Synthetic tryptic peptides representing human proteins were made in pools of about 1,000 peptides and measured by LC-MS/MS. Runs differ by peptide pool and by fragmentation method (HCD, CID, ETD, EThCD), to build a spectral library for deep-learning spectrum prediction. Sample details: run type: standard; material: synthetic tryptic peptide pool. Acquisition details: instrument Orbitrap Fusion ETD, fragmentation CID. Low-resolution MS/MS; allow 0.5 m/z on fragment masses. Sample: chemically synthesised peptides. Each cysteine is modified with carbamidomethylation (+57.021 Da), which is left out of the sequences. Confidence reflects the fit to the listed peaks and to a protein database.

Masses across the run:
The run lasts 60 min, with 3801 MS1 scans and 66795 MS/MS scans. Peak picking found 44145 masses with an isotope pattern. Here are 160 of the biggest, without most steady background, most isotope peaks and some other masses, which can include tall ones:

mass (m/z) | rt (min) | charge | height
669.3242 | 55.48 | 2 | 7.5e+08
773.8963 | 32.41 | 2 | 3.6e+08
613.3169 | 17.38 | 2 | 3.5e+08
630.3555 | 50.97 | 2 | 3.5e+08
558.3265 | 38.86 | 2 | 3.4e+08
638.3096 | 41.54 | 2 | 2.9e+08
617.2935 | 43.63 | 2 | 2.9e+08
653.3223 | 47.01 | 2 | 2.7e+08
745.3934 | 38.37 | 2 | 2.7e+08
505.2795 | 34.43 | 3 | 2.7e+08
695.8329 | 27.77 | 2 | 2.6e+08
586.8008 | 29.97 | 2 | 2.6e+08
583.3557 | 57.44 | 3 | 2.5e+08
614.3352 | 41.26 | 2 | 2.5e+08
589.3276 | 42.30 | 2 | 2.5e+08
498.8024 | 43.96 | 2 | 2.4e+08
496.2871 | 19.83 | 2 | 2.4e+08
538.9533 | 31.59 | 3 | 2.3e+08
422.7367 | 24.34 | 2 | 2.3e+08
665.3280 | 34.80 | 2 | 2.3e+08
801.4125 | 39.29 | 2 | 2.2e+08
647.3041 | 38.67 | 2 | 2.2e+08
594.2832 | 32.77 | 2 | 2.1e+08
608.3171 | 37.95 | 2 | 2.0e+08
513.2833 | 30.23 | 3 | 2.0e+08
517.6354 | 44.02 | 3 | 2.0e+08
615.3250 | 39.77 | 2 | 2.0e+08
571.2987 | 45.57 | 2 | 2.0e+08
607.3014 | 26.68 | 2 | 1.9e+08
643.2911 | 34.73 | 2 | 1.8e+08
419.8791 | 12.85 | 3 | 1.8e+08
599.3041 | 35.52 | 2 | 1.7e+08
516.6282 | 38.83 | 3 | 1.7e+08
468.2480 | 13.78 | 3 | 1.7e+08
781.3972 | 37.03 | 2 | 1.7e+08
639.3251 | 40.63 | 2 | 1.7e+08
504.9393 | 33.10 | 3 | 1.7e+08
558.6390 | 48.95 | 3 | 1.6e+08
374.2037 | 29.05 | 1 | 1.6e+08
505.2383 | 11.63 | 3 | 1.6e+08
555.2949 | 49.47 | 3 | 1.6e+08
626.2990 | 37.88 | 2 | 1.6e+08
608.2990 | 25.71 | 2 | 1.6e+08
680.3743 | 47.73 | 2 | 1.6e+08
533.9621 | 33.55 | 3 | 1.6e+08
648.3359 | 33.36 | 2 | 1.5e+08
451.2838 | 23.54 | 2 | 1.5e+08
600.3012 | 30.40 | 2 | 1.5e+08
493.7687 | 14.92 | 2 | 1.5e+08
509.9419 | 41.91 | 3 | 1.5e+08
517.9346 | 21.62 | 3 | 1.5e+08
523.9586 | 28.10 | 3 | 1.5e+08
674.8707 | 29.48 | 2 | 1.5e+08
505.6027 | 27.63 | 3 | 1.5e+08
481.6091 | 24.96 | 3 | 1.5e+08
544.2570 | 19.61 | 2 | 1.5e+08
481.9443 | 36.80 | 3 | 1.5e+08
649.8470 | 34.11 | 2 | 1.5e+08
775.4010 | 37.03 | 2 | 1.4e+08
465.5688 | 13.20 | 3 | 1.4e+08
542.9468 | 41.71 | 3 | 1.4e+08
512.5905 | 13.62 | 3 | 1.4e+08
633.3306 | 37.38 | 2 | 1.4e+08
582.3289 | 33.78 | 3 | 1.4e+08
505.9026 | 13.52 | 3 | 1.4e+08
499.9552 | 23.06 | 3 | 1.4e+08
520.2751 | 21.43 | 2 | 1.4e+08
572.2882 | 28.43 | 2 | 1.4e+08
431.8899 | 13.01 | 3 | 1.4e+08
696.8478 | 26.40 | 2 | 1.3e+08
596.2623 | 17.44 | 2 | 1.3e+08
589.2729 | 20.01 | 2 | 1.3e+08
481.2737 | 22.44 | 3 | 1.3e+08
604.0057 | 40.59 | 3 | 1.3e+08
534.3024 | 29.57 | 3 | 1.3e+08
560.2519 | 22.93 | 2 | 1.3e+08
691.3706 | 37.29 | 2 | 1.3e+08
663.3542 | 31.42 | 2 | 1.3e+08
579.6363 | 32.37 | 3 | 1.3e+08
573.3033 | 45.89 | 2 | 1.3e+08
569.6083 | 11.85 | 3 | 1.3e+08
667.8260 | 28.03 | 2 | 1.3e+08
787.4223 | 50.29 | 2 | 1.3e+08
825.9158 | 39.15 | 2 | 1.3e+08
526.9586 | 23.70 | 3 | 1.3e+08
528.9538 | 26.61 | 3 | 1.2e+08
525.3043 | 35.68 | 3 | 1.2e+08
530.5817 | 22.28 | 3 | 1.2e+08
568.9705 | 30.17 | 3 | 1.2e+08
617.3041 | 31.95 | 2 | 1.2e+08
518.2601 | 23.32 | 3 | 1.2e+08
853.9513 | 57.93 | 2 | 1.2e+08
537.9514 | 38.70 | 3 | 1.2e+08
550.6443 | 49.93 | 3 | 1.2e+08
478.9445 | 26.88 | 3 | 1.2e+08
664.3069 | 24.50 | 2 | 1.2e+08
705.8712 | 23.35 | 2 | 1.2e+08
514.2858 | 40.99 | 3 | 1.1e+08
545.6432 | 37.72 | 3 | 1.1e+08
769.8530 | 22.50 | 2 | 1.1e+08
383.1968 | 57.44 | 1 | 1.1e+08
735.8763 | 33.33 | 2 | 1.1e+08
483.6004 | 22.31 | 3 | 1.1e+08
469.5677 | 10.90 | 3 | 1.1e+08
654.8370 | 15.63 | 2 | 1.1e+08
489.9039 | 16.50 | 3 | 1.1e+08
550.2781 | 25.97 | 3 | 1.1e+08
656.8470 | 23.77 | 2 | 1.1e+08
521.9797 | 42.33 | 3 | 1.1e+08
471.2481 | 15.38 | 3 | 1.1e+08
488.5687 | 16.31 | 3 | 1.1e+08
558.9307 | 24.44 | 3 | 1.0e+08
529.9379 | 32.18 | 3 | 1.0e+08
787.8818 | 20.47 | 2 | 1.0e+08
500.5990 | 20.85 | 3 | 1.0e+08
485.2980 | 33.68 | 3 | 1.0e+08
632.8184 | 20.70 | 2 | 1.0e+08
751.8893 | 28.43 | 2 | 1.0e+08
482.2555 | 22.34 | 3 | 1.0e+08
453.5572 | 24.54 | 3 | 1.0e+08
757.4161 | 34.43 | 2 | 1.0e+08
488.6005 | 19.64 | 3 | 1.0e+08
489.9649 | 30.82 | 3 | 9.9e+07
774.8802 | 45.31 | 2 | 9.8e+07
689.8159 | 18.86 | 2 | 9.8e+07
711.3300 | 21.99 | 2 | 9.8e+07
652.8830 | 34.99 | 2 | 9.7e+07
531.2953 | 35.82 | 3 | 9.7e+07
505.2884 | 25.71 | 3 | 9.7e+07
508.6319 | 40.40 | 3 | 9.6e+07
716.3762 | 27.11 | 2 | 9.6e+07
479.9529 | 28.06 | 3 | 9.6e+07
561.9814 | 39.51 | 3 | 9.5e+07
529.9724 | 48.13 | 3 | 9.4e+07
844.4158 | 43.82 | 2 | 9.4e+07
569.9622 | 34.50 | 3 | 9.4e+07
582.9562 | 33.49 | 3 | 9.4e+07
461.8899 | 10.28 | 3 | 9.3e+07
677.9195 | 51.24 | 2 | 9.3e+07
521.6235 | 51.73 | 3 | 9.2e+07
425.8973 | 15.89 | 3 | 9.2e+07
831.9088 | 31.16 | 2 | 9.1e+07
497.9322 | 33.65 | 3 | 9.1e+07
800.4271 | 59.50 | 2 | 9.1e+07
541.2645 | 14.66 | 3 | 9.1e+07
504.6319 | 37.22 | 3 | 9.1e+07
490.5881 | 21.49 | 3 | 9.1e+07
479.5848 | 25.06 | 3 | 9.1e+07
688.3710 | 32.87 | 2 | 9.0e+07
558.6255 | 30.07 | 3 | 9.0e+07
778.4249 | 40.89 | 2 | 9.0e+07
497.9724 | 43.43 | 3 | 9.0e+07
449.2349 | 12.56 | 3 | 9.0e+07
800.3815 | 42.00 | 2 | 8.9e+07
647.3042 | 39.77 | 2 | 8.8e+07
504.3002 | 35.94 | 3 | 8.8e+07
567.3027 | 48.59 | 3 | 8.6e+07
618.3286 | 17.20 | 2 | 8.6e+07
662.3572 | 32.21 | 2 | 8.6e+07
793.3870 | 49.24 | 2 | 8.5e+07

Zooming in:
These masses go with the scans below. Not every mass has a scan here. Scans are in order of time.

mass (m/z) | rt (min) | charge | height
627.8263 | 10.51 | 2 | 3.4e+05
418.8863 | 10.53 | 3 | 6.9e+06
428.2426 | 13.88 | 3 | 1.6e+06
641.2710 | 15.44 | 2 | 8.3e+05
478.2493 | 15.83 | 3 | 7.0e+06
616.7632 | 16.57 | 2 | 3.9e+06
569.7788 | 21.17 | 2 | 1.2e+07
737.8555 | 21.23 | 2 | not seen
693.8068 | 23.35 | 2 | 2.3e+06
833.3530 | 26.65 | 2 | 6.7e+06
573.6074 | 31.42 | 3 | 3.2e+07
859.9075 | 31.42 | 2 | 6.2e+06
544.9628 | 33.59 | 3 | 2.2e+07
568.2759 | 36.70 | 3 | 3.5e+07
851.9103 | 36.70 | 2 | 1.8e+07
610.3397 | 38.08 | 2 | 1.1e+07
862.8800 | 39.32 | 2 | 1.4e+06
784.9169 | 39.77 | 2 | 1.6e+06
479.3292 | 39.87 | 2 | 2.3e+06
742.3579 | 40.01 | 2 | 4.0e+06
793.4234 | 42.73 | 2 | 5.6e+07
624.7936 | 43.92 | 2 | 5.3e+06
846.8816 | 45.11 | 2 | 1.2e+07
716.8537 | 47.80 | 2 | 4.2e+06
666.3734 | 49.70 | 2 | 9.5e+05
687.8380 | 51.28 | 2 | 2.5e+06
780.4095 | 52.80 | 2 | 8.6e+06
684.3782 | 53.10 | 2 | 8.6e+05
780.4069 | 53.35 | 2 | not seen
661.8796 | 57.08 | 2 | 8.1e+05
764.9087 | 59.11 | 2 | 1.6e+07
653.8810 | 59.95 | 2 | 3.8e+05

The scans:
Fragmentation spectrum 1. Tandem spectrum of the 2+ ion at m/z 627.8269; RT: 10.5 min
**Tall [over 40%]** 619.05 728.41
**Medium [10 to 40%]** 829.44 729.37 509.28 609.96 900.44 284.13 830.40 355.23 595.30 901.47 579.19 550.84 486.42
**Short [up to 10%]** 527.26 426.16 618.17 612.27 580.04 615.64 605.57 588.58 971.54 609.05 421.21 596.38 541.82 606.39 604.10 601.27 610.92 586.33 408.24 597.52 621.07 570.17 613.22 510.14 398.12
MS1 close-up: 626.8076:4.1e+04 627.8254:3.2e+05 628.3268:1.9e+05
Peptide call: PGEAATPQAKER
Match probability: 0.99
Annotation: 728.41 = y6 | 829.44 = y7 | 900.44 = y8 | 971.54 = y9 | 486.42 = y9(2+) | 550.84 = y10(2+) | 284.13 = b3 | 355.23 = b4 | 426.16 = b5 | 527.26 = b6 | 541.82 = y10-H2O(2+) | 408.24 = b5-H2O | 509.28 = b6-H2O | 398.12 = a5 | 619.05 = parent-H2O(2+) | 510.14 = b6-H2O isotope | 729.37 = y6 isotope | 830.40 = y7 isotope | 901.47 = y8 isotope

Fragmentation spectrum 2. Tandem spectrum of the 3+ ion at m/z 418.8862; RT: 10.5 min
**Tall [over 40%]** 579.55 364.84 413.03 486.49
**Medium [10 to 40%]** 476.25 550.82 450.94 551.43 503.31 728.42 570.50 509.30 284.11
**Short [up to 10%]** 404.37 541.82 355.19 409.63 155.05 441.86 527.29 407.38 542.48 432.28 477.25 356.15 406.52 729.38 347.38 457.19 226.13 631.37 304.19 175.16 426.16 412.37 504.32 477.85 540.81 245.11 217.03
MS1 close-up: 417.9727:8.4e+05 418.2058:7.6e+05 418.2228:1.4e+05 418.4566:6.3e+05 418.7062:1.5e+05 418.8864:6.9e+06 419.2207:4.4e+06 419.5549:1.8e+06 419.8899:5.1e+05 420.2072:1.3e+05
The same neutral mass as scan 1, at another charge and at about the same time. The peaks in common include scan 1's b3, b4, b5, b6, y6, y9(2+) and y10(2+).
Peptide call: PGEAATPQAKER
Match probability: 0.99
Annotation: 175.16 = y1 | 304.19 = y2 | 432.28 = y3 | 503.31 = y4 | 631.37 = y5 | 728.42 = y6 | 364.84 = y6(2+) | 450.94 = y8(2+) | 486.49 = y9(2+) | 550.82 = y10(2+) | 579.55 = y11(2+) | 155.05 = b2 | 284.11 = b3 | 355.19 = b4 | 426.16 = b5 | 527.29 = b6 | 412.37 = b9(2+) | 476.25 = b10(2+) | 540.81 = b11(2+) | 541.82 = y10-H2O(2+) | 570.50 = y11-H2O(2+) | 509.30 = b6-H2O | 413.03 = parent-H2O(3+) | 504.32 = y4 isotope | 729.38 = y6 isotope

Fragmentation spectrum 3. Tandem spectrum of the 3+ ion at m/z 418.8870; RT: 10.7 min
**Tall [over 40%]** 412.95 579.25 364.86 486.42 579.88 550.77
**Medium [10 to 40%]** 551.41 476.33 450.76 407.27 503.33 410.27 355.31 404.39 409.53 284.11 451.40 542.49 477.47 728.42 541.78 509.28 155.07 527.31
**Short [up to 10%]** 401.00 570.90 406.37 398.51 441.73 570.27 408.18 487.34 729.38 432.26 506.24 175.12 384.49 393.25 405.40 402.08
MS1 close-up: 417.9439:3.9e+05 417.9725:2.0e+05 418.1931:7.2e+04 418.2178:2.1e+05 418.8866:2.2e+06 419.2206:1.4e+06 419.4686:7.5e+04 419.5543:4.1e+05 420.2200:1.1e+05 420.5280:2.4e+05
Same neutral mass as scan 1, at another charge and at about the same time. Shared peaks include scan 1's b3, b4, b6, y6, y9(2+) and y10(2+).
Peptide call: PGEAATPQAKER
Match probability: 0.99
Annotation: 175.12 = y1 | 432.26 = y3 | 503.33 = y4 | 728.42 = y6 | 364.86 = y6(2+) | 450.76 = y8(2+) | 486.42 = y9(2+) | 550.77 = y10(2+) | 579.25 = y11(2+) | 155.07 = b2 | 284.11 = b3 | 355.31 = b4 | 527.31 = b6 | 476.33 = b10(2+) | 406.37 = y7-H2O(2+) | 441.73 = y8-H2O(2+) | 541.78 = y10-H2O(2+) | 570.27 = y11-H2O(2+) | 509.28 = b6-H2O | 412.95 = parent-H2O(3+) | 729.38 = y6 isotope

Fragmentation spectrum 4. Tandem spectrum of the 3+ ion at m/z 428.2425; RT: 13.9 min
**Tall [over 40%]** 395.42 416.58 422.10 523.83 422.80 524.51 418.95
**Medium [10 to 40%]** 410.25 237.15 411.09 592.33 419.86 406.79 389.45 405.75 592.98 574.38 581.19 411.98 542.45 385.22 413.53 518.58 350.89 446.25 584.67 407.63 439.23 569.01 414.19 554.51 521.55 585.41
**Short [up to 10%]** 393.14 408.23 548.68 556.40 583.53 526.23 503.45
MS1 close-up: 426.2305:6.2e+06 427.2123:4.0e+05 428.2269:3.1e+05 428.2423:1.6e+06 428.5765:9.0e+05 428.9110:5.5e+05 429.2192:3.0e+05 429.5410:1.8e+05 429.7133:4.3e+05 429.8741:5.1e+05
Peptide call: VHSDAAKQVSIK
Match probability: 0.99
Annotation: 446.25 = y4 | 574.38 = y5 | 422.80 = y8(2+) | 523.83 = y10(2+) | 592.33 = y11(2+) | 395.42 = y11(3+) | 237.15 = b2 | 439.23 = b4 | 581.19 = b6 | 569.01 = b11(2+)

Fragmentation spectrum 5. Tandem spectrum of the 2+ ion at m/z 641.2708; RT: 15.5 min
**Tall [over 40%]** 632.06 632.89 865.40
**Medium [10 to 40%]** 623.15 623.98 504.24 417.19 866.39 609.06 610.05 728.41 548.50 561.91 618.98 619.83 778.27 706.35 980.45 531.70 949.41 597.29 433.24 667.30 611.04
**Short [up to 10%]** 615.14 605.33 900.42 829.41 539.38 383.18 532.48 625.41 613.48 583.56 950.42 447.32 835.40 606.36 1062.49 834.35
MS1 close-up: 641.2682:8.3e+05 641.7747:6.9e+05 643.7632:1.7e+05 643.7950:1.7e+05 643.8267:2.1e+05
Peptide call: DADDPTYGNSAR
Match probability: 0.99
Annotation: 447.32 = y4 | 504.24 = y5 | 667.30 = y6 | 865.40 = y8 | 433.24 = y8(2+) | 980.45 = y9 | 548.50 = y10(2+) | 417.19 = b4 | 615.14 = b6 | 778.27 = b7 | 835.40 = b8 | 949.41 = b9 | 597.29 = b6-H2O | 632.06 = parent-H2O(2+) | 866.39 = y8 isotope | 950.42 = b9 isotope

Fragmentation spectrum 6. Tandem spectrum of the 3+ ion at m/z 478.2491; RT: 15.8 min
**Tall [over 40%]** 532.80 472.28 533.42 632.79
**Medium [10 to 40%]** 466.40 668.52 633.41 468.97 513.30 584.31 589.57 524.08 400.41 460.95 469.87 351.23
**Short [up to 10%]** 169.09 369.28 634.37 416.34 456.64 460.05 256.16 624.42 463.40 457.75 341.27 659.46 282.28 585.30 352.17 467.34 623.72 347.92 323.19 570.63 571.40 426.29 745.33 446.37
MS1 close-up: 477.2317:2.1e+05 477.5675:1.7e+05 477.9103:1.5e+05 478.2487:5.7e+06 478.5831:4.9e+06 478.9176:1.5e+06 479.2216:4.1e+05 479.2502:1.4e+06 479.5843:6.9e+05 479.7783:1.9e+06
Peptide call: PASLPPASQASNHR
Match probability: 0.99
Annotation: 426.29 = y3 | 513.30 = y4 | 584.31 = y5 | 400.41 = y7(2+) | 532.80 = y10(2+) | 589.57 = y11(2+) | 632.79 = y12(2+) | 668.52 = y13(2+) | 169.09 = b2 | 256.16 = b3 | 369.28 = b4 | 466.40 = b5 | 460.95 = b10(2+) | 659.46 = y13-H2O(2+) | 351.23 = b4-H2O | 341.27 = a4 | 416.34 = b9-H2O(2+) or y12-H2O(3+) | 472.28 = parent-H2O(3+) | 467.34 = b5 isotope | 585.30 = y5 isotope

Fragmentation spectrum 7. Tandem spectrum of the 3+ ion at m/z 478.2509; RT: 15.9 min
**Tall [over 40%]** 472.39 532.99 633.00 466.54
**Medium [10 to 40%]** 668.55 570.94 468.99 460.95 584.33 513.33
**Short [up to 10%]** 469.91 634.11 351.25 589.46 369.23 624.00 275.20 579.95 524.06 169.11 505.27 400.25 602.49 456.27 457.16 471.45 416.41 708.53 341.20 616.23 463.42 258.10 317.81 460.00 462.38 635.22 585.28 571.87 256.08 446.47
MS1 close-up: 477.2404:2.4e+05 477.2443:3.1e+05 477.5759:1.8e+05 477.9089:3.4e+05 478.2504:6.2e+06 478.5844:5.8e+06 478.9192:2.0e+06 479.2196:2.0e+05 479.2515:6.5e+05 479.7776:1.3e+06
Same precursor as scan 6 and at about the same time. Shared peaks include that scan's b10(2+), y4, y5, y7(2+), y10(2+), y11(2+), y12(2+) and y13(2+).
Peptide call: PASLPPASQASNHR
Match probability: 0.99
Annotation: 513.33 = y4 | 584.33 = y5 | 400.25 = y7(2+) | 532.99 = y10(2+) | 589.46 = y11(2+) | 633.00 = y12(2+) | 668.55 = y13(2+) | 169.11 = b2 | 256.08 = b3 | 369.23 = b4 | 460.95 = b10(2+) | 351.25 = b4-H2O | 472.39 = parent-H2O(3+) | 585.28 = y5 isotope

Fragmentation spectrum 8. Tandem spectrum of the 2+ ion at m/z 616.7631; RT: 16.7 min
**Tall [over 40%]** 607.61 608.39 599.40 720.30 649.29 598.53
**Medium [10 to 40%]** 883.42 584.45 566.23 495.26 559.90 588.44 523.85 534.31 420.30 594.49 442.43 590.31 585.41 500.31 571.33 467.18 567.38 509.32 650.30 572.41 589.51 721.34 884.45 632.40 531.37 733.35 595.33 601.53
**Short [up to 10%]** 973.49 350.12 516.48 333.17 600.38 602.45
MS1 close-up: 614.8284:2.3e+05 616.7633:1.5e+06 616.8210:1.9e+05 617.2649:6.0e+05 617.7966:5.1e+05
Peptide call: EGYYADNSTGR
Match probability: 0.99
Annotation: 333.17 = y3 | 420.30 = y4 | 534.31 = y5 | 649.29 = y6 | 720.30 = y7 | 883.42 = y8 | 442.43 = y8(2+) | 523.85 = y9(2+) | 350.12 = b3 | 495.26 = b4-H2O | 566.23 = b5-H2O | 607.61 = parent-H2O(2+) | 567.38 = b5-H2O isotope | 650.30 = y6 isotope | 721.34 = y7 isotope | 884.45 = y8 isotope

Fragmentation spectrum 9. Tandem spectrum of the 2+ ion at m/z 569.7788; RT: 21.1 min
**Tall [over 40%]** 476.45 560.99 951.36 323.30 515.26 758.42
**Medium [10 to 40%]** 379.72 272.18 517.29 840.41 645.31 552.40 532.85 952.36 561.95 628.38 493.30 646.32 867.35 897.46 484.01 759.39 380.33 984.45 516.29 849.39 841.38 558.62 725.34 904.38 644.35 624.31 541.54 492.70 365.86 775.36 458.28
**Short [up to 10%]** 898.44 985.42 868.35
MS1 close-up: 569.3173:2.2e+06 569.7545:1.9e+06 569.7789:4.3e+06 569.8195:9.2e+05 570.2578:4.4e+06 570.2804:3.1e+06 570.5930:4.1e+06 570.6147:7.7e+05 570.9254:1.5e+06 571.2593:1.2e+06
Peptide call: GPSGPDLGGEPR
Match probability: 0.99
Annotation: 272.18 = y2 | 458.28 = y4 | 515.26 = y5 | 628.38 = y6 | 840.41 = y8 | 897.46 = y9 | 984.45 = y10 | 492.70 = y10(2+) | 541.54 = y11(2+) | 624.31 = b7 | 867.35 = b10 | 725.34 = y7-H2O | 849.39 = b10-H2O | 560.99 = parent-H2O(2+) | 516.29 = y5 isotope | 841.38 = y8 isotope | 868.35 = b10 isotope | 898.44 = y9 isotope | 985.42 = y10 isotope

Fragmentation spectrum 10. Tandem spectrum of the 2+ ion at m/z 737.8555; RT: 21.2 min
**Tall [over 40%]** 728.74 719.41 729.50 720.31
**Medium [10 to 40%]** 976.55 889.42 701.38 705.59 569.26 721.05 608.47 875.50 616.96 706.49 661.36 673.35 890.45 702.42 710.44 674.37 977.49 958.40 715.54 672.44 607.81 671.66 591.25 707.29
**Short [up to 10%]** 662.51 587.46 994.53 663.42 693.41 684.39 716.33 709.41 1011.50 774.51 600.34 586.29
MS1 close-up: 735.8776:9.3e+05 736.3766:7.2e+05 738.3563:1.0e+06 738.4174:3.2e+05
Peptide call: QLQDTPSKISEDN
Match probability: 0.99
Annotation: 889.42 = y8 | 586.29 = b5 | 1011.50 = b9 | 569.26 = b5-NH3 | 994.53 = b9-NH3 | 728.74 = parent-H2O(2+) | 890.45 = y8 isotope

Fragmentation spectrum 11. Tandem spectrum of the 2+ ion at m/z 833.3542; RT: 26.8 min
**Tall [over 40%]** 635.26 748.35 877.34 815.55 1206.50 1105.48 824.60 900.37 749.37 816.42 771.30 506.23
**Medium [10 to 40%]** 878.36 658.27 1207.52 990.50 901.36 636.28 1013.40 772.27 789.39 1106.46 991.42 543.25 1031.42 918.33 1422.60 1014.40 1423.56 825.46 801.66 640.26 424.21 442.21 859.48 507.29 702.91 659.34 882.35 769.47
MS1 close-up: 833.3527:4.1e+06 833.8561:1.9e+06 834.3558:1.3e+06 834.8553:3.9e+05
Peptide call: ENSETDLEIEDDEK
Match probability: 0.99
Annotation: 506.23 = y4 | 635.26 = y5 | 748.35 = y6 | 877.34 = y7 | 990.50 = y8 | 1105.48 = y9 | 1206.50 = y10 | 1422.60 = y12 | 789.39 = b7 | 918.33 = b8 | 1031.42 = b9 | 702.91 = y12-H2O(2+) | 442.21 = b4-H2O | 543.25 = b5-H2O | 658.27 = b6-H2O | 771.30 = b7-H2O | 900.37 = b8-H2O | 1013.40 = b9-H2O | 824.60 = parent-H2O(2+) | 507.29 = y4 isotope | 636.28 = y5 isotope | 659.34 = b6-H2O isotope | 749.37 = y6 isotope | 878.36 = y7 isotope | 901.36 = b8-H2O isotope | 991.42 = y8 isotope | 1106.46 = y9 isotope | 1207.52 = y10 isotope | 1423.56 = y12 isotope

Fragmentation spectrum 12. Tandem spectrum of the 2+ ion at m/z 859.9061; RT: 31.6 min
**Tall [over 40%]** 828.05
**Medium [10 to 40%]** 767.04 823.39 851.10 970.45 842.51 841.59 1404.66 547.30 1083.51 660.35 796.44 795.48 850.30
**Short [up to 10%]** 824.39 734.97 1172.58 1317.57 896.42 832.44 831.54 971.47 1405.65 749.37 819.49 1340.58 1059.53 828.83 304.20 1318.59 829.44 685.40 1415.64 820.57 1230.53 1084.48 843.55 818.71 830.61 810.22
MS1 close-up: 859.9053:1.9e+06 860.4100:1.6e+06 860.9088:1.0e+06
Peptide call: GEKSSM[Oxidation]LFYINEER
Match probability: 0.99
Annotation: 304.20 = y2 | 547.30 = y4 | 660.35 = y5 | 823.39 = y6 | 970.45 = y7 | 1083.51 = y8 | 1230.53 = y9 | 1317.57 = y10 | 1404.66 = y11 | 767.04 = y12(2+) | 831.54 = y13(2+) | 749.37 = b7 | 896.42 = b8 | 1059.53 = b9 | 1172.58 = b10 | 1415.64 = b12 | 851.10 = parent-H2O(2+) | 824.39 = y6 isotope | 971.47 = y7 isotope | 1084.48 = y8 isotope | 1318.59 = y10 isotope | 1405.65 = y11 isotope

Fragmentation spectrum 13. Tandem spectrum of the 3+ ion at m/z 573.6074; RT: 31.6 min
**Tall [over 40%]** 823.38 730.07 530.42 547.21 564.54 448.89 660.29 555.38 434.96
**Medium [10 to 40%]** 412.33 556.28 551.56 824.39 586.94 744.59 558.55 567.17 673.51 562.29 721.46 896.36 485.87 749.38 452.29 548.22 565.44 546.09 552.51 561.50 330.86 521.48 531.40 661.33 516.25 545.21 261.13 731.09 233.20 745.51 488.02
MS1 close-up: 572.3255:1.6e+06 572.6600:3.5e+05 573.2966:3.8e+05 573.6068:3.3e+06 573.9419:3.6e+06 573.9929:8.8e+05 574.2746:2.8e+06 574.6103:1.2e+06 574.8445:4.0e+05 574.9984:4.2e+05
The same neutral mass as scan 12, at another charge and at about the same time. Recurring here: that scan's b7, b8, y4, y5 and y6.
Peptide call: GEKSSM[Oxidation]LFYINEER
Match probability: 0.90
Annotation: 547.21 = y4 | 660.29 = y5 | 330.86 = y5(2+) | 823.38 = y6 | 412.33 = y6(2+) | 485.87 = y7(2+) | 749.38 = b7 | 896.36 = b8 | 448.89 = b8(2+) | 530.42 = b9(2+) | 586.94 = b10(2+) | 548.22 = y4 isotope | 661.33 = y5 isotope | 824.39 = y6 isotope

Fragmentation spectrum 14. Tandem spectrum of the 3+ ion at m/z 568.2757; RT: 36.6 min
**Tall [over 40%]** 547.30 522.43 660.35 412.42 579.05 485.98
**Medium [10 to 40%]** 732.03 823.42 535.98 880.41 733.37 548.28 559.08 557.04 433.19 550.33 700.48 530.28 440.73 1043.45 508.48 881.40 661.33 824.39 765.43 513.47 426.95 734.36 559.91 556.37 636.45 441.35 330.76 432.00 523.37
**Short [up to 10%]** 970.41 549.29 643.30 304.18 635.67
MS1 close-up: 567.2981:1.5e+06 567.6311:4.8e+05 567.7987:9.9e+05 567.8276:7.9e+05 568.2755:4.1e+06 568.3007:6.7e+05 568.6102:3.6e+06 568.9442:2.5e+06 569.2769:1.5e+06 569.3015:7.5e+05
Compared with scan 12, the neutral mass is about 15.99 Da lighter. Recurring here: that scan's y2, y4, y5, y6 and y7. Moved by the same mass: scan 12's b7 to 733.37, b8 to 880.41, b9 to 1043.45.
Peptide call: GEKSSMLFYINEER
Match probability: 0.90
Annotation: 304.18 = y2 | 433.19 = y3 | 547.30 = y4 | 660.35 = y5 | 330.76 = y5(2+) | 823.42 = y6 | 412.42 = y6(2+) | 970.41 = y7 | 485.98 = y7(2+) | 733.37 = b7 | 880.41 = b8 | 440.73 = b8(2+) | 1043.45 = b9 | 522.43 = b9(2+) | 579.05 = b10(2+) | 635.67 = b11(2+) | 700.48 = b12(2+) | 530.28 = y4-NH3 | 643.30 = y5-NH3 | 513.47 = b9-H2O(2+) | 548.28 = y4 isotope | 661.33 = y5 isotope | 734.36 = b7 isotope | 824.39 = y6 isotope | 881.40 = b8 isotope

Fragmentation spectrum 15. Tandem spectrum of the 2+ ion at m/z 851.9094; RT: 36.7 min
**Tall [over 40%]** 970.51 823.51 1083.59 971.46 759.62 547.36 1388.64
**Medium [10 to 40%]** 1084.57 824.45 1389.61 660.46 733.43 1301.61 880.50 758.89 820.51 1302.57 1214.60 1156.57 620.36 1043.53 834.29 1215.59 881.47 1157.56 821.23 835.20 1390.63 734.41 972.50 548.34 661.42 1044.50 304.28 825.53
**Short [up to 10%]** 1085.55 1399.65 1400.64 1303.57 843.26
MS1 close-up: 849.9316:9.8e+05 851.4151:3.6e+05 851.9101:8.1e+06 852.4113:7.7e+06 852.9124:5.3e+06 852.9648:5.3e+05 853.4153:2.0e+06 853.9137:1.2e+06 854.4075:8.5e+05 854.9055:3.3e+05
Same neutral mass as scan 14, in a different charge state and at about the same time. Recurring here: that scan's b7, b8, b9, y2, y4, y5, y6 and y7.
Peptide call: GEKSSMLFYINEER
Match probability: 0.99
Annotation: 304.28 = y2 | 547.36 = y4 | 660.46 = y5 | 823.51 = y6 | 970.51 = y7 | 1083.59 = y8 | 1214.60 = y9 | 1301.61 = y10 | 1388.64 = y11 | 758.89 = y12(2+) | 620.36 = b6 | 733.43 = b7 | 880.50 = b8 | 1043.53 = b9 | 1156.57 = b10 | 1399.65 = b12 | 843.26 = parent-H2O(2+) | 548.34 = y4 isotope | 661.42 = y5 isotope | 734.41 = b7 isotope | 824.45 = y6 isotope | 881.47 = b8 isotope | 971.46 = y7 isotope | 1044.50 = b9 isotope | 1084.57 = y8 isotope | 1157.56 = b10 isotope | 1215.59 = y9 isotope | 1302.57 = y10 isotope | 1389.61 = y11 isotope | 1400.64 = b12 isotope

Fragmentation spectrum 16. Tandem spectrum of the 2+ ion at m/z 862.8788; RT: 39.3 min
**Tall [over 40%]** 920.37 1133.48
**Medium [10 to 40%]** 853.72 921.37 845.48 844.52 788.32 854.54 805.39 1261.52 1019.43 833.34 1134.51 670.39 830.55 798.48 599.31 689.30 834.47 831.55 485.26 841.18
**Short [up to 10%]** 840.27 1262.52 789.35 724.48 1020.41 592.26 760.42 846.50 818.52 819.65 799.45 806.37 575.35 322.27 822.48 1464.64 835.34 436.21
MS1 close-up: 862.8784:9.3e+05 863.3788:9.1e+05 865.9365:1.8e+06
Peptide call: YGGWQNVSM[Dioxidation]ANYFR
Match probability: 0.90
Annotation: 322.27 = y2 | 485.26 = y3 | 599.31 = y4 | 670.39 = y5 | 833.34 = y6 | 920.37 = y7 | 1019.43 = y8 | 1133.48 = y9 | 1261.52 = y10 | 724.48 = y11(2+) | 592.26 = b5 | 805.39 = b7 | 575.35 = b5-NH3 | 689.30 = b6-NH3 | 788.32 = b7-NH3 | 436.21 = a4 | 853.72 = parent-H2O(2+) | 789.35 = b7-NH3 isotope | 806.37 = b7 isotope | 834.47 = y6 isotope | 921.37 = y7 isotope | 1020.41 = y8 isotope | 1134.51 = y9 isotope | 1262.52 = y10 isotope

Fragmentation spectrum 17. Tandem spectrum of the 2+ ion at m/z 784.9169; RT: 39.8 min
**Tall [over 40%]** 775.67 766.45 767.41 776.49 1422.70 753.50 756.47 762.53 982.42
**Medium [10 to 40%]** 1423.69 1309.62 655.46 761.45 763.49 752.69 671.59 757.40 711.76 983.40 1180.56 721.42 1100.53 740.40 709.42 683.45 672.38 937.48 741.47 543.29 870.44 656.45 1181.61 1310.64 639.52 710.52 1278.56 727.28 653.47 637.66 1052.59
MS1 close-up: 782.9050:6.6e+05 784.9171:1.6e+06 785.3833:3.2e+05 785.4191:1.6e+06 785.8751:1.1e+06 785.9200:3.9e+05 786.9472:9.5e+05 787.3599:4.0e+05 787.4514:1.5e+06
Peptide call: LLLEYEKYQELQ
Match probability: 0.99
Annotation: 937.48 = y7 | 1100.53 = y8 | 761.45 = b6 | 1052.59 = b8 | 1180.56 = b9 | 1309.62 = b10 | 655.46 = b10(2+) | 1422.70 = b11 | 775.67 = parent-H2O(2+) | 1181.61 = b9 isotope | 1310.64 = b10 isotope | 1423.69 = b11 isotope

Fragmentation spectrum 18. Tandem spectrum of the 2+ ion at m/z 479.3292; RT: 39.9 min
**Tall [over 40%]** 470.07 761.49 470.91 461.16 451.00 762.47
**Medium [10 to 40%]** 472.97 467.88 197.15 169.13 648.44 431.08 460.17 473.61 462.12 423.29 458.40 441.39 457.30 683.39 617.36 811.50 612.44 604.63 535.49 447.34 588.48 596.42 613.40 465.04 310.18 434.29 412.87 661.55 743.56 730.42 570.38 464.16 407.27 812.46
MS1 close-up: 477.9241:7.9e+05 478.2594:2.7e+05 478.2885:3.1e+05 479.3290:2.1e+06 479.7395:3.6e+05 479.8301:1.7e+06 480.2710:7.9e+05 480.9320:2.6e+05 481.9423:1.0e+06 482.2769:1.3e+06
Peptide call: unassigned

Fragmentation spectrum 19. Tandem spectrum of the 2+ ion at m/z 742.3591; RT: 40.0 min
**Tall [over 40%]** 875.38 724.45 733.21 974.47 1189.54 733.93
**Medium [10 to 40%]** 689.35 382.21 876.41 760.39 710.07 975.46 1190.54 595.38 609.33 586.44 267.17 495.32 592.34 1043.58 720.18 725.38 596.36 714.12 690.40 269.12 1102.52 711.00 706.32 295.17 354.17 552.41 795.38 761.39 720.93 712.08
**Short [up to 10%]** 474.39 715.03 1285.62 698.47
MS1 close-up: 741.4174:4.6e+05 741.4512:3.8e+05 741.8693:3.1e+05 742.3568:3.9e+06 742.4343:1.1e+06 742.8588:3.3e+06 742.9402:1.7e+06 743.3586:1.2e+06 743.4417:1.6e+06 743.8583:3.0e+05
Peptide call: FFSQVDAGNEELK
Match probability: 0.99
Annotation: 689.35 = y6 | 760.39 = y7 | 875.38 = y8 | 974.47 = y9 | 1102.52 = y10 | 1189.54 = y11 | 595.38 = y11(2+) | 295.17 = b2 | 382.21 = b3 | 609.33 = b5 | 724.45 = b6 | 795.38 = b7 | 586.44 = y11-H2O(2+) | 592.34 = b5-NH3 | 706.32 = b6-H2O | 267.17 = a2 | 354.17 = a3 | 733.21 = parent-H2O(2+) | 690.40 = y6 isotope | 725.38 = b6 isotope | 761.39 = y7 isotope | 876.41 = y8 isotope | 975.46 = y9 isotope | 1190.54 = y11 isotope

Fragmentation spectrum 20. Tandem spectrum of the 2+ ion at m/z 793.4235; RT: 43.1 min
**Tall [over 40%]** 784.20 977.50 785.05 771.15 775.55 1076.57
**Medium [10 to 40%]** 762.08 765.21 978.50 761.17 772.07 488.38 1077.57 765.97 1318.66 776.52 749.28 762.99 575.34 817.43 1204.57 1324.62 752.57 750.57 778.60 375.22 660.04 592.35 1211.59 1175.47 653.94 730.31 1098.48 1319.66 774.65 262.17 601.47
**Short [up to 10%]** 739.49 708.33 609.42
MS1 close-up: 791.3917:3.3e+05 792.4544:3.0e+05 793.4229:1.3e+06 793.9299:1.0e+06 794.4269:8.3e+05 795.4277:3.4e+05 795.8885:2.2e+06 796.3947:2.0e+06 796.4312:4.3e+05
Peptide call: GPINQVCSEILLSR
Match probability: 0.99
Annotation: 262.17 = y2 | 375.22 = y3 | 488.38 = y4 | 601.47 = y5 | 730.31 = y6 | 817.43 = y7 | 977.50 = y8 | 1076.57 = y9 | 1204.57 = y10 | 1318.66 = y11 | 660.04 = y11(2+) | 765.21 = y13(2+) | 609.42 = b6 | 1098.48 = b10 | 1211.59 = b11 | 1324.62 = b12 | 592.35 = b6-NH3 | 784.20 = parent-H2O(2+) | 978.50 = y8 isotope | 1077.57 = y9 isotope | 1319.66 = y11 isotope

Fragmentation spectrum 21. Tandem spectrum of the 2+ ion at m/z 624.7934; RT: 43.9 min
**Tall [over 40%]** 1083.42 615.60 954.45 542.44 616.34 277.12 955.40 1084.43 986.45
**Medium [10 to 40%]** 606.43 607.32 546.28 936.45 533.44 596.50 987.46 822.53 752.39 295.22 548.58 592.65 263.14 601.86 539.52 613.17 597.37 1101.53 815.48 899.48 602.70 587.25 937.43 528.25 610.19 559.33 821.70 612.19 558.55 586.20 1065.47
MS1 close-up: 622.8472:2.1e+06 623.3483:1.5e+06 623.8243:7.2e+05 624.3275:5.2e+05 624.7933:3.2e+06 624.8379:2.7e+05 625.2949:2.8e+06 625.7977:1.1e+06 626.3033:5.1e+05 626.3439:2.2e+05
Peptide call: FDSFDKTIEF
Match probability: 0.99
Annotation: 295.22 = y2 | 752.39 = y6 | 899.48 = y7 | 986.45 = y8 | 1101.53 = y9 | 263.14 = b2 | 612.19 = b5 | 954.45 = b8 | 1083.42 = b9 | 277.12 = y2-H2O | 936.45 = b8-H2O | 1065.47 = b9-H2O | 542.44 = b9(2+) or y9-H2O(2+) | 615.60 = parent-H2O(2+) | 955.40 = b8 isotope | 987.46 = y8 isotope | 1084.43 = b9 isotope

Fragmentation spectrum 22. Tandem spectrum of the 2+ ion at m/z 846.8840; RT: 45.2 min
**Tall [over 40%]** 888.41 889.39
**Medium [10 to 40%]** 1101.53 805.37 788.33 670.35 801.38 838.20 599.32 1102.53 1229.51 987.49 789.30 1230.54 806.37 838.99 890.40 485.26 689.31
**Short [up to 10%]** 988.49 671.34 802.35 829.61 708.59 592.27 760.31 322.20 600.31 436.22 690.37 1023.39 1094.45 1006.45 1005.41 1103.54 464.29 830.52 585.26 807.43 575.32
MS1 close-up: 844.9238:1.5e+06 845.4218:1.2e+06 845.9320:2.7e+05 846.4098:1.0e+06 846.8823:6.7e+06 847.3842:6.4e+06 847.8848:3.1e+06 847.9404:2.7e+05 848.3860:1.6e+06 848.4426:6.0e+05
Relative to scan 16, this peptide measures about 31.99 Da lighter. Recurring here: that scan's b5, b7, y2, y3, y4 and y5. Shifted by that mass: scan 16's y6 to 801.38, y7 to 888.41, y8 to 987.49, y9 to 1101.53, y10 to 1229.51.
Peptide call: YGGWQNVSMANYFR
Match probability: 0.99
Annotation: 322.20 = y2 | 485.26 = y3 | 599.32 = y4 | 670.35 = y5 | 801.38 = y6 | 888.41 = y7 | 987.49 = y8 | 1101.53 = y9 | 1229.51 = y10 | 708.59 = y11(2+) | 464.29 = b4 | 592.27 = b5 | 805.37 = b7 | 1023.39 = b9 | 1094.45 = b10 | 575.32 = b5-NH3 | 689.31 = b6-NH3 | 788.33 = b7-NH3 | 1005.41 = b9-H2O | 1006.45 = b9-NH3 | 436.22 = a4 | 838.20 = parent-H2O(2+) | 600.31 = y4 isotope | 671.34 = y5 isotope | 690.37 = b6-NH3 isotope | 789.30 = b7-NH3 isotope | 802.35 = y6 isotope | 806.37 = b7 isotope | 889.39 = y7 isotope | 988.49 = y8 isotope | 1102.53 = y9 isotope | 1230.54 = y10 isotope

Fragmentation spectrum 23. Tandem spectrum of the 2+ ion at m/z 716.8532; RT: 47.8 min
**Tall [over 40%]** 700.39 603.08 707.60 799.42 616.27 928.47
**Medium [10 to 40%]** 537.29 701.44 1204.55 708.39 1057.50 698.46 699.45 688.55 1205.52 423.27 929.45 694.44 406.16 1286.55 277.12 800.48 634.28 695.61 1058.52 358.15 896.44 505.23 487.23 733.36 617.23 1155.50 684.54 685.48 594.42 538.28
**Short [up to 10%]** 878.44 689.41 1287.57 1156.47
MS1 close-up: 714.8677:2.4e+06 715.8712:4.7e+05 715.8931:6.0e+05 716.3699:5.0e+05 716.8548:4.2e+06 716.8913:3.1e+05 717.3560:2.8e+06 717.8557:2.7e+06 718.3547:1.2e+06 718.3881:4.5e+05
Peptide call: EVFEEVYNYLK
Match probability: 0.99
Annotation: 423.27 = y3 | 537.29 = y4 | 700.39 = y5 | 799.42 = y6 | 928.47 = y7 | 1057.50 = y8 | 1204.55 = y9 | 603.08 = y9(2+) | 505.23 = b4 | 634.28 = b5 | 733.36 = b6 | 896.44 = b7 | 1286.55 = b10 | 406.16 = y3-NH3 | 358.15 = b3-H2O | 487.23 = b4-H2O | 616.27 = b5-H2O | 878.44 = b7-H2O | 1155.50 = b9-H2O | 707.60 = parent-H2O(2+) | 538.28 = y4 isotope | 617.23 = b5-H2O isotope | 701.44 = y5 isotope | 800.48 = y6 isotope | 929.45 = y7 isotope | 1058.52 = y8 isotope | 1205.52 = y9 isotope | 1287.57 = b10 isotope

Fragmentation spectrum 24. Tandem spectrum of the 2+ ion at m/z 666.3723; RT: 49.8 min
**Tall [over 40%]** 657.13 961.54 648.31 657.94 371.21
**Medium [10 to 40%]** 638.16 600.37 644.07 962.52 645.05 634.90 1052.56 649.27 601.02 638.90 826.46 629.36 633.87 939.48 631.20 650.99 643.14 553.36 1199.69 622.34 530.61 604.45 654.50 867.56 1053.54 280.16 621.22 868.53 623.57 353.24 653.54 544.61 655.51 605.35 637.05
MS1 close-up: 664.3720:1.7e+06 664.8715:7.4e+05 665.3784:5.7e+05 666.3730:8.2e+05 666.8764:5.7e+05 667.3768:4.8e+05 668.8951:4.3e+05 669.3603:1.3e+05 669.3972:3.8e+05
Peptide call: KEIPPNFLLFN
Match probability: 0.99
Annotation: 280.16 = y2 | 961.54 = y8 | 371.21 = b3 | 826.46 = b7 | 939.48 = b8 | 1052.56 = b9 | 1199.69 = b10 | 600.37 = b10(2+) | 353.24 = b3-H2O | 657.13 = parent-H2O(2+) | 962.52 = y8 isotope | 1053.54 = b9 isotope

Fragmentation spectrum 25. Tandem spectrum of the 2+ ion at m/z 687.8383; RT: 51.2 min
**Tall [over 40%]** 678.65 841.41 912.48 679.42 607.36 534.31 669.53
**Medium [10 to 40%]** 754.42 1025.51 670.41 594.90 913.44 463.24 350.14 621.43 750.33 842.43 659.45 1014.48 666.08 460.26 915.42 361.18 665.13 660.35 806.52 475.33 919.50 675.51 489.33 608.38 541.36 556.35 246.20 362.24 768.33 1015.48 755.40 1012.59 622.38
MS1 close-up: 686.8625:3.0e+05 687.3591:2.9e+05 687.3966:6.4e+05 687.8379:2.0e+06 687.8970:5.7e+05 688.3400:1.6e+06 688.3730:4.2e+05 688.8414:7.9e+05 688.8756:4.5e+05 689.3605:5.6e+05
Peptide call: DAYLASFFVDAR
Match probability: 0.99
Annotation: 246.20 = y2 | 361.18 = y3 | 460.26 = y4 | 607.36 = y5 | 754.42 = y6 | 841.41 = y7 | 912.48 = y8 | 1025.51 = y9 | 594.90 = y10(2+) | 350.14 = b3 | 463.24 = b4 | 534.31 = b5 | 768.33 = b7 | 915.42 = b8 | 1014.48 = b9 | 750.33 = b7-H2O | 621.43 = b6 or y11-H2O(2+) | 678.65 = parent-H2O(2+) | 608.38 = y5 isotope | 755.40 = y6 isotope | 842.43 = y7 isotope | 913.44 = y8 isotope | 1015.48 = b9 isotope

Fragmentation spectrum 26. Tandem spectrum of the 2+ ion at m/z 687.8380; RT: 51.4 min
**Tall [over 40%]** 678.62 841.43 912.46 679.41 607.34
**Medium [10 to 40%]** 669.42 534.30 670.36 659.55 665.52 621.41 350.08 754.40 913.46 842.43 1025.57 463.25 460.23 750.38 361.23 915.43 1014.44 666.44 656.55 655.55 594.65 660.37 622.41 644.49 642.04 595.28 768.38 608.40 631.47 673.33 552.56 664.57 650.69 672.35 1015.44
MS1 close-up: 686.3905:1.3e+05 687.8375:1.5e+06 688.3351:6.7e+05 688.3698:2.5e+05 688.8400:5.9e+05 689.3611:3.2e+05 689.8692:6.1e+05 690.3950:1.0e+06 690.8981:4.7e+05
The same precursor as scan 25 and at about the same time. Recurring here: scan 25's b9, y3, y4, y5, y6, y7, y8 and y9.
Peptide call: DAYLASFFVDAR
Match probability: 0.99
Annotation: 361.23 = y3 | 460.23 = y4 | 607.34 = y5 | 754.40 = y6 | 841.43 = y7 | 912.46 = y8 | 1025.57 = y9 | 350.08 = b3 | 463.25 = b4 | 534.30 = b5 | 768.38 = b7 | 915.43 = b8 | 1014.44 = b9 | 750.38 = b7-H2O | 621.41 = b6 or y11-H2O(2+) | 678.62 = parent-H2O(2+) | 608.40 = y5 isotope | 842.43 = y7 isotope | 913.46 = y8 isotope | 1015.44 = b9 isotope

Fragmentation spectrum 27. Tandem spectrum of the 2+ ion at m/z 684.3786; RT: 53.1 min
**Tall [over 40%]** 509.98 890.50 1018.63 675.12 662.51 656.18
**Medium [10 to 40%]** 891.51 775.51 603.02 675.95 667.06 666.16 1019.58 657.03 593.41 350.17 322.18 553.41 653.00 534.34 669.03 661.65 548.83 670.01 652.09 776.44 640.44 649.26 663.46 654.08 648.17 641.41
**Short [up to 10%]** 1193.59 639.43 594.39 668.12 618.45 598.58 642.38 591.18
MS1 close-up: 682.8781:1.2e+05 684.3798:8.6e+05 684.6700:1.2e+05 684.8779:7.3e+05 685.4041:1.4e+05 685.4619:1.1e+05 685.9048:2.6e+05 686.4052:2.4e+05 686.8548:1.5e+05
Peptide call: YWKDLQFLVR
Match probability: 0.99
Annotation: 534.34 = y4 | 662.51 = y5 | 775.51 = y6 | 890.50 = y7 | 1018.63 = y8 | 509.98 = y8(2+) | 603.02 = y9(2+) | 350.17 = b2 | 593.41 = b4 | 1193.59 = b9 | 322.18 = a2 | 675.12 = parent-H2O(2+) | 594.39 = b4 isotope | 663.46 = y5 isotope | 776.44 = y6 isotope | 891.51 = y7 isotope | 1019.58 = y8 isotope

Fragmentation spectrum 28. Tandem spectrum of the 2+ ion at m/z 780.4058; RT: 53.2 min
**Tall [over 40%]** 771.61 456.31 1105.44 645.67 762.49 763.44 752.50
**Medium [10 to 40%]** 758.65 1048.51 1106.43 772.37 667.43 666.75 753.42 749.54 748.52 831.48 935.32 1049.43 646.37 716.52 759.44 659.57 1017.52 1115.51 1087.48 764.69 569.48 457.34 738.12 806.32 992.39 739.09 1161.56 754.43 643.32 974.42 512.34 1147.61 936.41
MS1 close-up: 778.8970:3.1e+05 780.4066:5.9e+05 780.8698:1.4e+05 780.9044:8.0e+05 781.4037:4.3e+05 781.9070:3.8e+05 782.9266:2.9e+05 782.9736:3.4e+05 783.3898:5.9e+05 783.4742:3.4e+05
Peptide call: LGEVIIEYSFDFK
Match probability: 0.90
Annotation: 643.32 = y5 | 806.32 = y6 | 935.32 = y7 | 1048.51 = y8 | 1161.56 = y9 | 512.34 = b5 | 771.61 = parent-H2O(2+) | 936.41 = y7 isotope | 1049.43 = y8 isotope

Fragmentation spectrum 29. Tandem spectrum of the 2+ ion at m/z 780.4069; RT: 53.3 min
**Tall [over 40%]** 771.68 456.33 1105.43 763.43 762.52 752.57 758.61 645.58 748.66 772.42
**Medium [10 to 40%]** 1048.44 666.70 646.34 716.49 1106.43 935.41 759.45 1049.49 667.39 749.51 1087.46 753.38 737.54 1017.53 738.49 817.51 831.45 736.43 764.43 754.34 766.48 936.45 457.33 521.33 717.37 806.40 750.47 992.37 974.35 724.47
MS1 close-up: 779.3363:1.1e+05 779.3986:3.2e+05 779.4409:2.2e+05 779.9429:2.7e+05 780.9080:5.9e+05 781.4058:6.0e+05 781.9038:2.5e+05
The same precursor as scan 28 and at about the same time. The peaks in common include that scan's y6, y7 and y8.
Peptide call: LGEVIIEYSFDFK
Match probability: 0.50
Annotation: 806.40 = y6 | 935.41 = y7 | 1048.44 = y8 | 736.43 = b7-H2O | 771.68 = parent-H2O(2+) | 936.45 = y7 isotope | 1049.49 = y8 isotope

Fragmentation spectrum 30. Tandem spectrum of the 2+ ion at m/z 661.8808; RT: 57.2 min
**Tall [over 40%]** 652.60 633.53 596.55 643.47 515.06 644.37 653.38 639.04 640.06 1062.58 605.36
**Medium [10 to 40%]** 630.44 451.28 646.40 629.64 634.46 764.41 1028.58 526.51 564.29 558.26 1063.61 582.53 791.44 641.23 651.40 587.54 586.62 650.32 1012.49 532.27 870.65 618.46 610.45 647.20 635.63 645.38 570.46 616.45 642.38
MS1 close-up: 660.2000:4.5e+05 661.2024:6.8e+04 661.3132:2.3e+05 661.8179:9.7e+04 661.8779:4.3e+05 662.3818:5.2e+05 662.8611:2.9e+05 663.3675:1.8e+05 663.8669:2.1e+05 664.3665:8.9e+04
Peptide call: IM[Oxidation]ASLNLLRYL
Match probability: 0.99
Annotation: 451.28 = y3 | 564.29 = y4 | 791.44 = y6 | 1062.58 = y9 | 605.36 = y10(2+) | 532.27 = b5 | 646.40 = b6 | 1028.58 = b9 | 652.60 = parent-H2O(2+) | 1063.61 = y9 isotope

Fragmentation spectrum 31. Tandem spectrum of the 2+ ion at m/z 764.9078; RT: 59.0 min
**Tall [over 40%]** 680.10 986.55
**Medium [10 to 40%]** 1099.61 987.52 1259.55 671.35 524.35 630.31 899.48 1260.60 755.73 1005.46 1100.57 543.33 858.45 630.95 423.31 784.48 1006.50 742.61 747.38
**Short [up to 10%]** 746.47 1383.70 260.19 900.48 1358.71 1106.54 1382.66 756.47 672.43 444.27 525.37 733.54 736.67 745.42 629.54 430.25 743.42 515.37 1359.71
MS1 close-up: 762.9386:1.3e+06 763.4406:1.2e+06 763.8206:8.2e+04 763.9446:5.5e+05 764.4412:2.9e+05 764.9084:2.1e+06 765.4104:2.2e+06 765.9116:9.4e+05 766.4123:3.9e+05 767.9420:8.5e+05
Peptide call: AVVCLSDLFTYLK
Match probability: 0.99
Annotation: 260.19 = y2 | 423.31 = y3 | 524.35 = y4 | 671.35 = y5 | 784.48 = y6 | 899.48 = y7 | 986.55 = y8 | 1099.61 = y9 | 1259.55 = y10 | 1358.71 = y11 | 680.10 = y11(2+) | 430.25 = b4 | 543.33 = b5 | 630.31 = b6 | 745.42 = b7 | 858.45 = b8 | 1005.46 = b9 | 1106.54 = b10 | 1382.66 = b12 | 515.37 = a5 | 755.73 = parent-H2O(2+) | 672.43 = y5 isotope | 900.48 = y7 isotope | 987.52 = y8 isotope | 1006.50 = b9 isotope | 1100.57 = y9 isotope | 1260.60 = y10 isotope | 1359.71 = y11 isotope | 1383.70 = b12 isotope

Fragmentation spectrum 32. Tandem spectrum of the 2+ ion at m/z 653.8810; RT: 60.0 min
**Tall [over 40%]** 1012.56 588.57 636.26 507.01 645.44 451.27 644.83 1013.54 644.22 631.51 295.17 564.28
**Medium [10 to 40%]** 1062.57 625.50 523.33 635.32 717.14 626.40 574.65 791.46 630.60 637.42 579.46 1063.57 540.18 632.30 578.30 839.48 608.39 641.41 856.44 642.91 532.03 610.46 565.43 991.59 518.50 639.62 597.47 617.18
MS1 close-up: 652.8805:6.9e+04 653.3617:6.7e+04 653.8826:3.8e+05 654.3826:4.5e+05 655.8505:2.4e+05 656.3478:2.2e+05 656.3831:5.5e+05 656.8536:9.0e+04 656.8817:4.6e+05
Against scan 30, this peptide measures about 16.00 Da lighter. The peaks in common include that scan's y3, y4, y6 and y9. Moved by the same mass, divided by the ion's charge: scan 30's b9 to 1012.56, y10(2+) to 597.47.
Peptide call: IMASLNLLRYL
Match probability: 0.99
Annotation: 295.17 = y2 | 451.27 = y3 | 564.28 = y4 | 791.46 = y6 | 991.59 = y8 | 1062.57 = y9 | 532.03 = y9(2+) | 597.47 = y10(2+) | 856.44 = b8 | 1012.56 = b9 | 507.01 = b9(2+) | 839.48 = b8-NH3 | 588.57 = b10(2+) or y10-H2O(2+) | 644.83 = parent-H2O(2+) | 565.43 = y4 isotope | 1013.54 = b9 isotope | 1063.57 = y9 isotope

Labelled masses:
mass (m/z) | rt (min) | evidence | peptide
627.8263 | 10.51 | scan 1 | PGEAATPQAKER
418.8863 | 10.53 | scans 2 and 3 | PGEAATPQAKER
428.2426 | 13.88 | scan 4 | VHSDAAKQVSIK
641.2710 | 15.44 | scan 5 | DADDPTYGNSAR
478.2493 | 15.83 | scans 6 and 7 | PASLPPASQASNHR
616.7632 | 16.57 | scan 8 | EGYYADNSTGR
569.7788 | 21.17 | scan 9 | GPSGPDLGGEPR
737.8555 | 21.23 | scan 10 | QLQDTPSKISEDN
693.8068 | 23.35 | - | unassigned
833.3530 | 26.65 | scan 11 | ENSETDLEIEDDEK
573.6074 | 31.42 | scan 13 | GEKSSM[Oxidation]LFYINEER
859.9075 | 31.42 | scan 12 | GEKSSM[Oxidation]LFYINEER
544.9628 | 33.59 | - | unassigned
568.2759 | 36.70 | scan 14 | GEKSSMLFYINEER
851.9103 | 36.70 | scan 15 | GEKSSMLFYINEER
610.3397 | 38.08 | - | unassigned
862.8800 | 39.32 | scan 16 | YGGWQNVSM[Dioxidation]ANYFR
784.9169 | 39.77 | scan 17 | LLLEYEKYQELQ
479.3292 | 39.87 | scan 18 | unassigned
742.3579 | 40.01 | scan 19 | FFSQVDAGNEELK
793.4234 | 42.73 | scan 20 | GPINQVCSEILLSR
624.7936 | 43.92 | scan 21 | FDSFDKTIEF
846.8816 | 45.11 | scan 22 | YGGWQNVSMANYFR
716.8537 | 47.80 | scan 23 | EVFEEVYNYLK
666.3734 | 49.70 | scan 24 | KEIPPNFLLFN
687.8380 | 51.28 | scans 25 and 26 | DAYLASFFVDAR
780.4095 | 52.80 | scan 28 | LGEVIIEYSFDFK
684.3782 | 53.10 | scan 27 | YWKDLQFLVR
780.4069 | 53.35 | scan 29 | LGEVIIEYSFDFK (uncertain)
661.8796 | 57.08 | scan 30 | IM[Oxidation]ASLNLLRYL
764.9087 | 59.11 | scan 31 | AVVCLSDLFTYLK
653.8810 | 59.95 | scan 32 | IMASLNLLRYL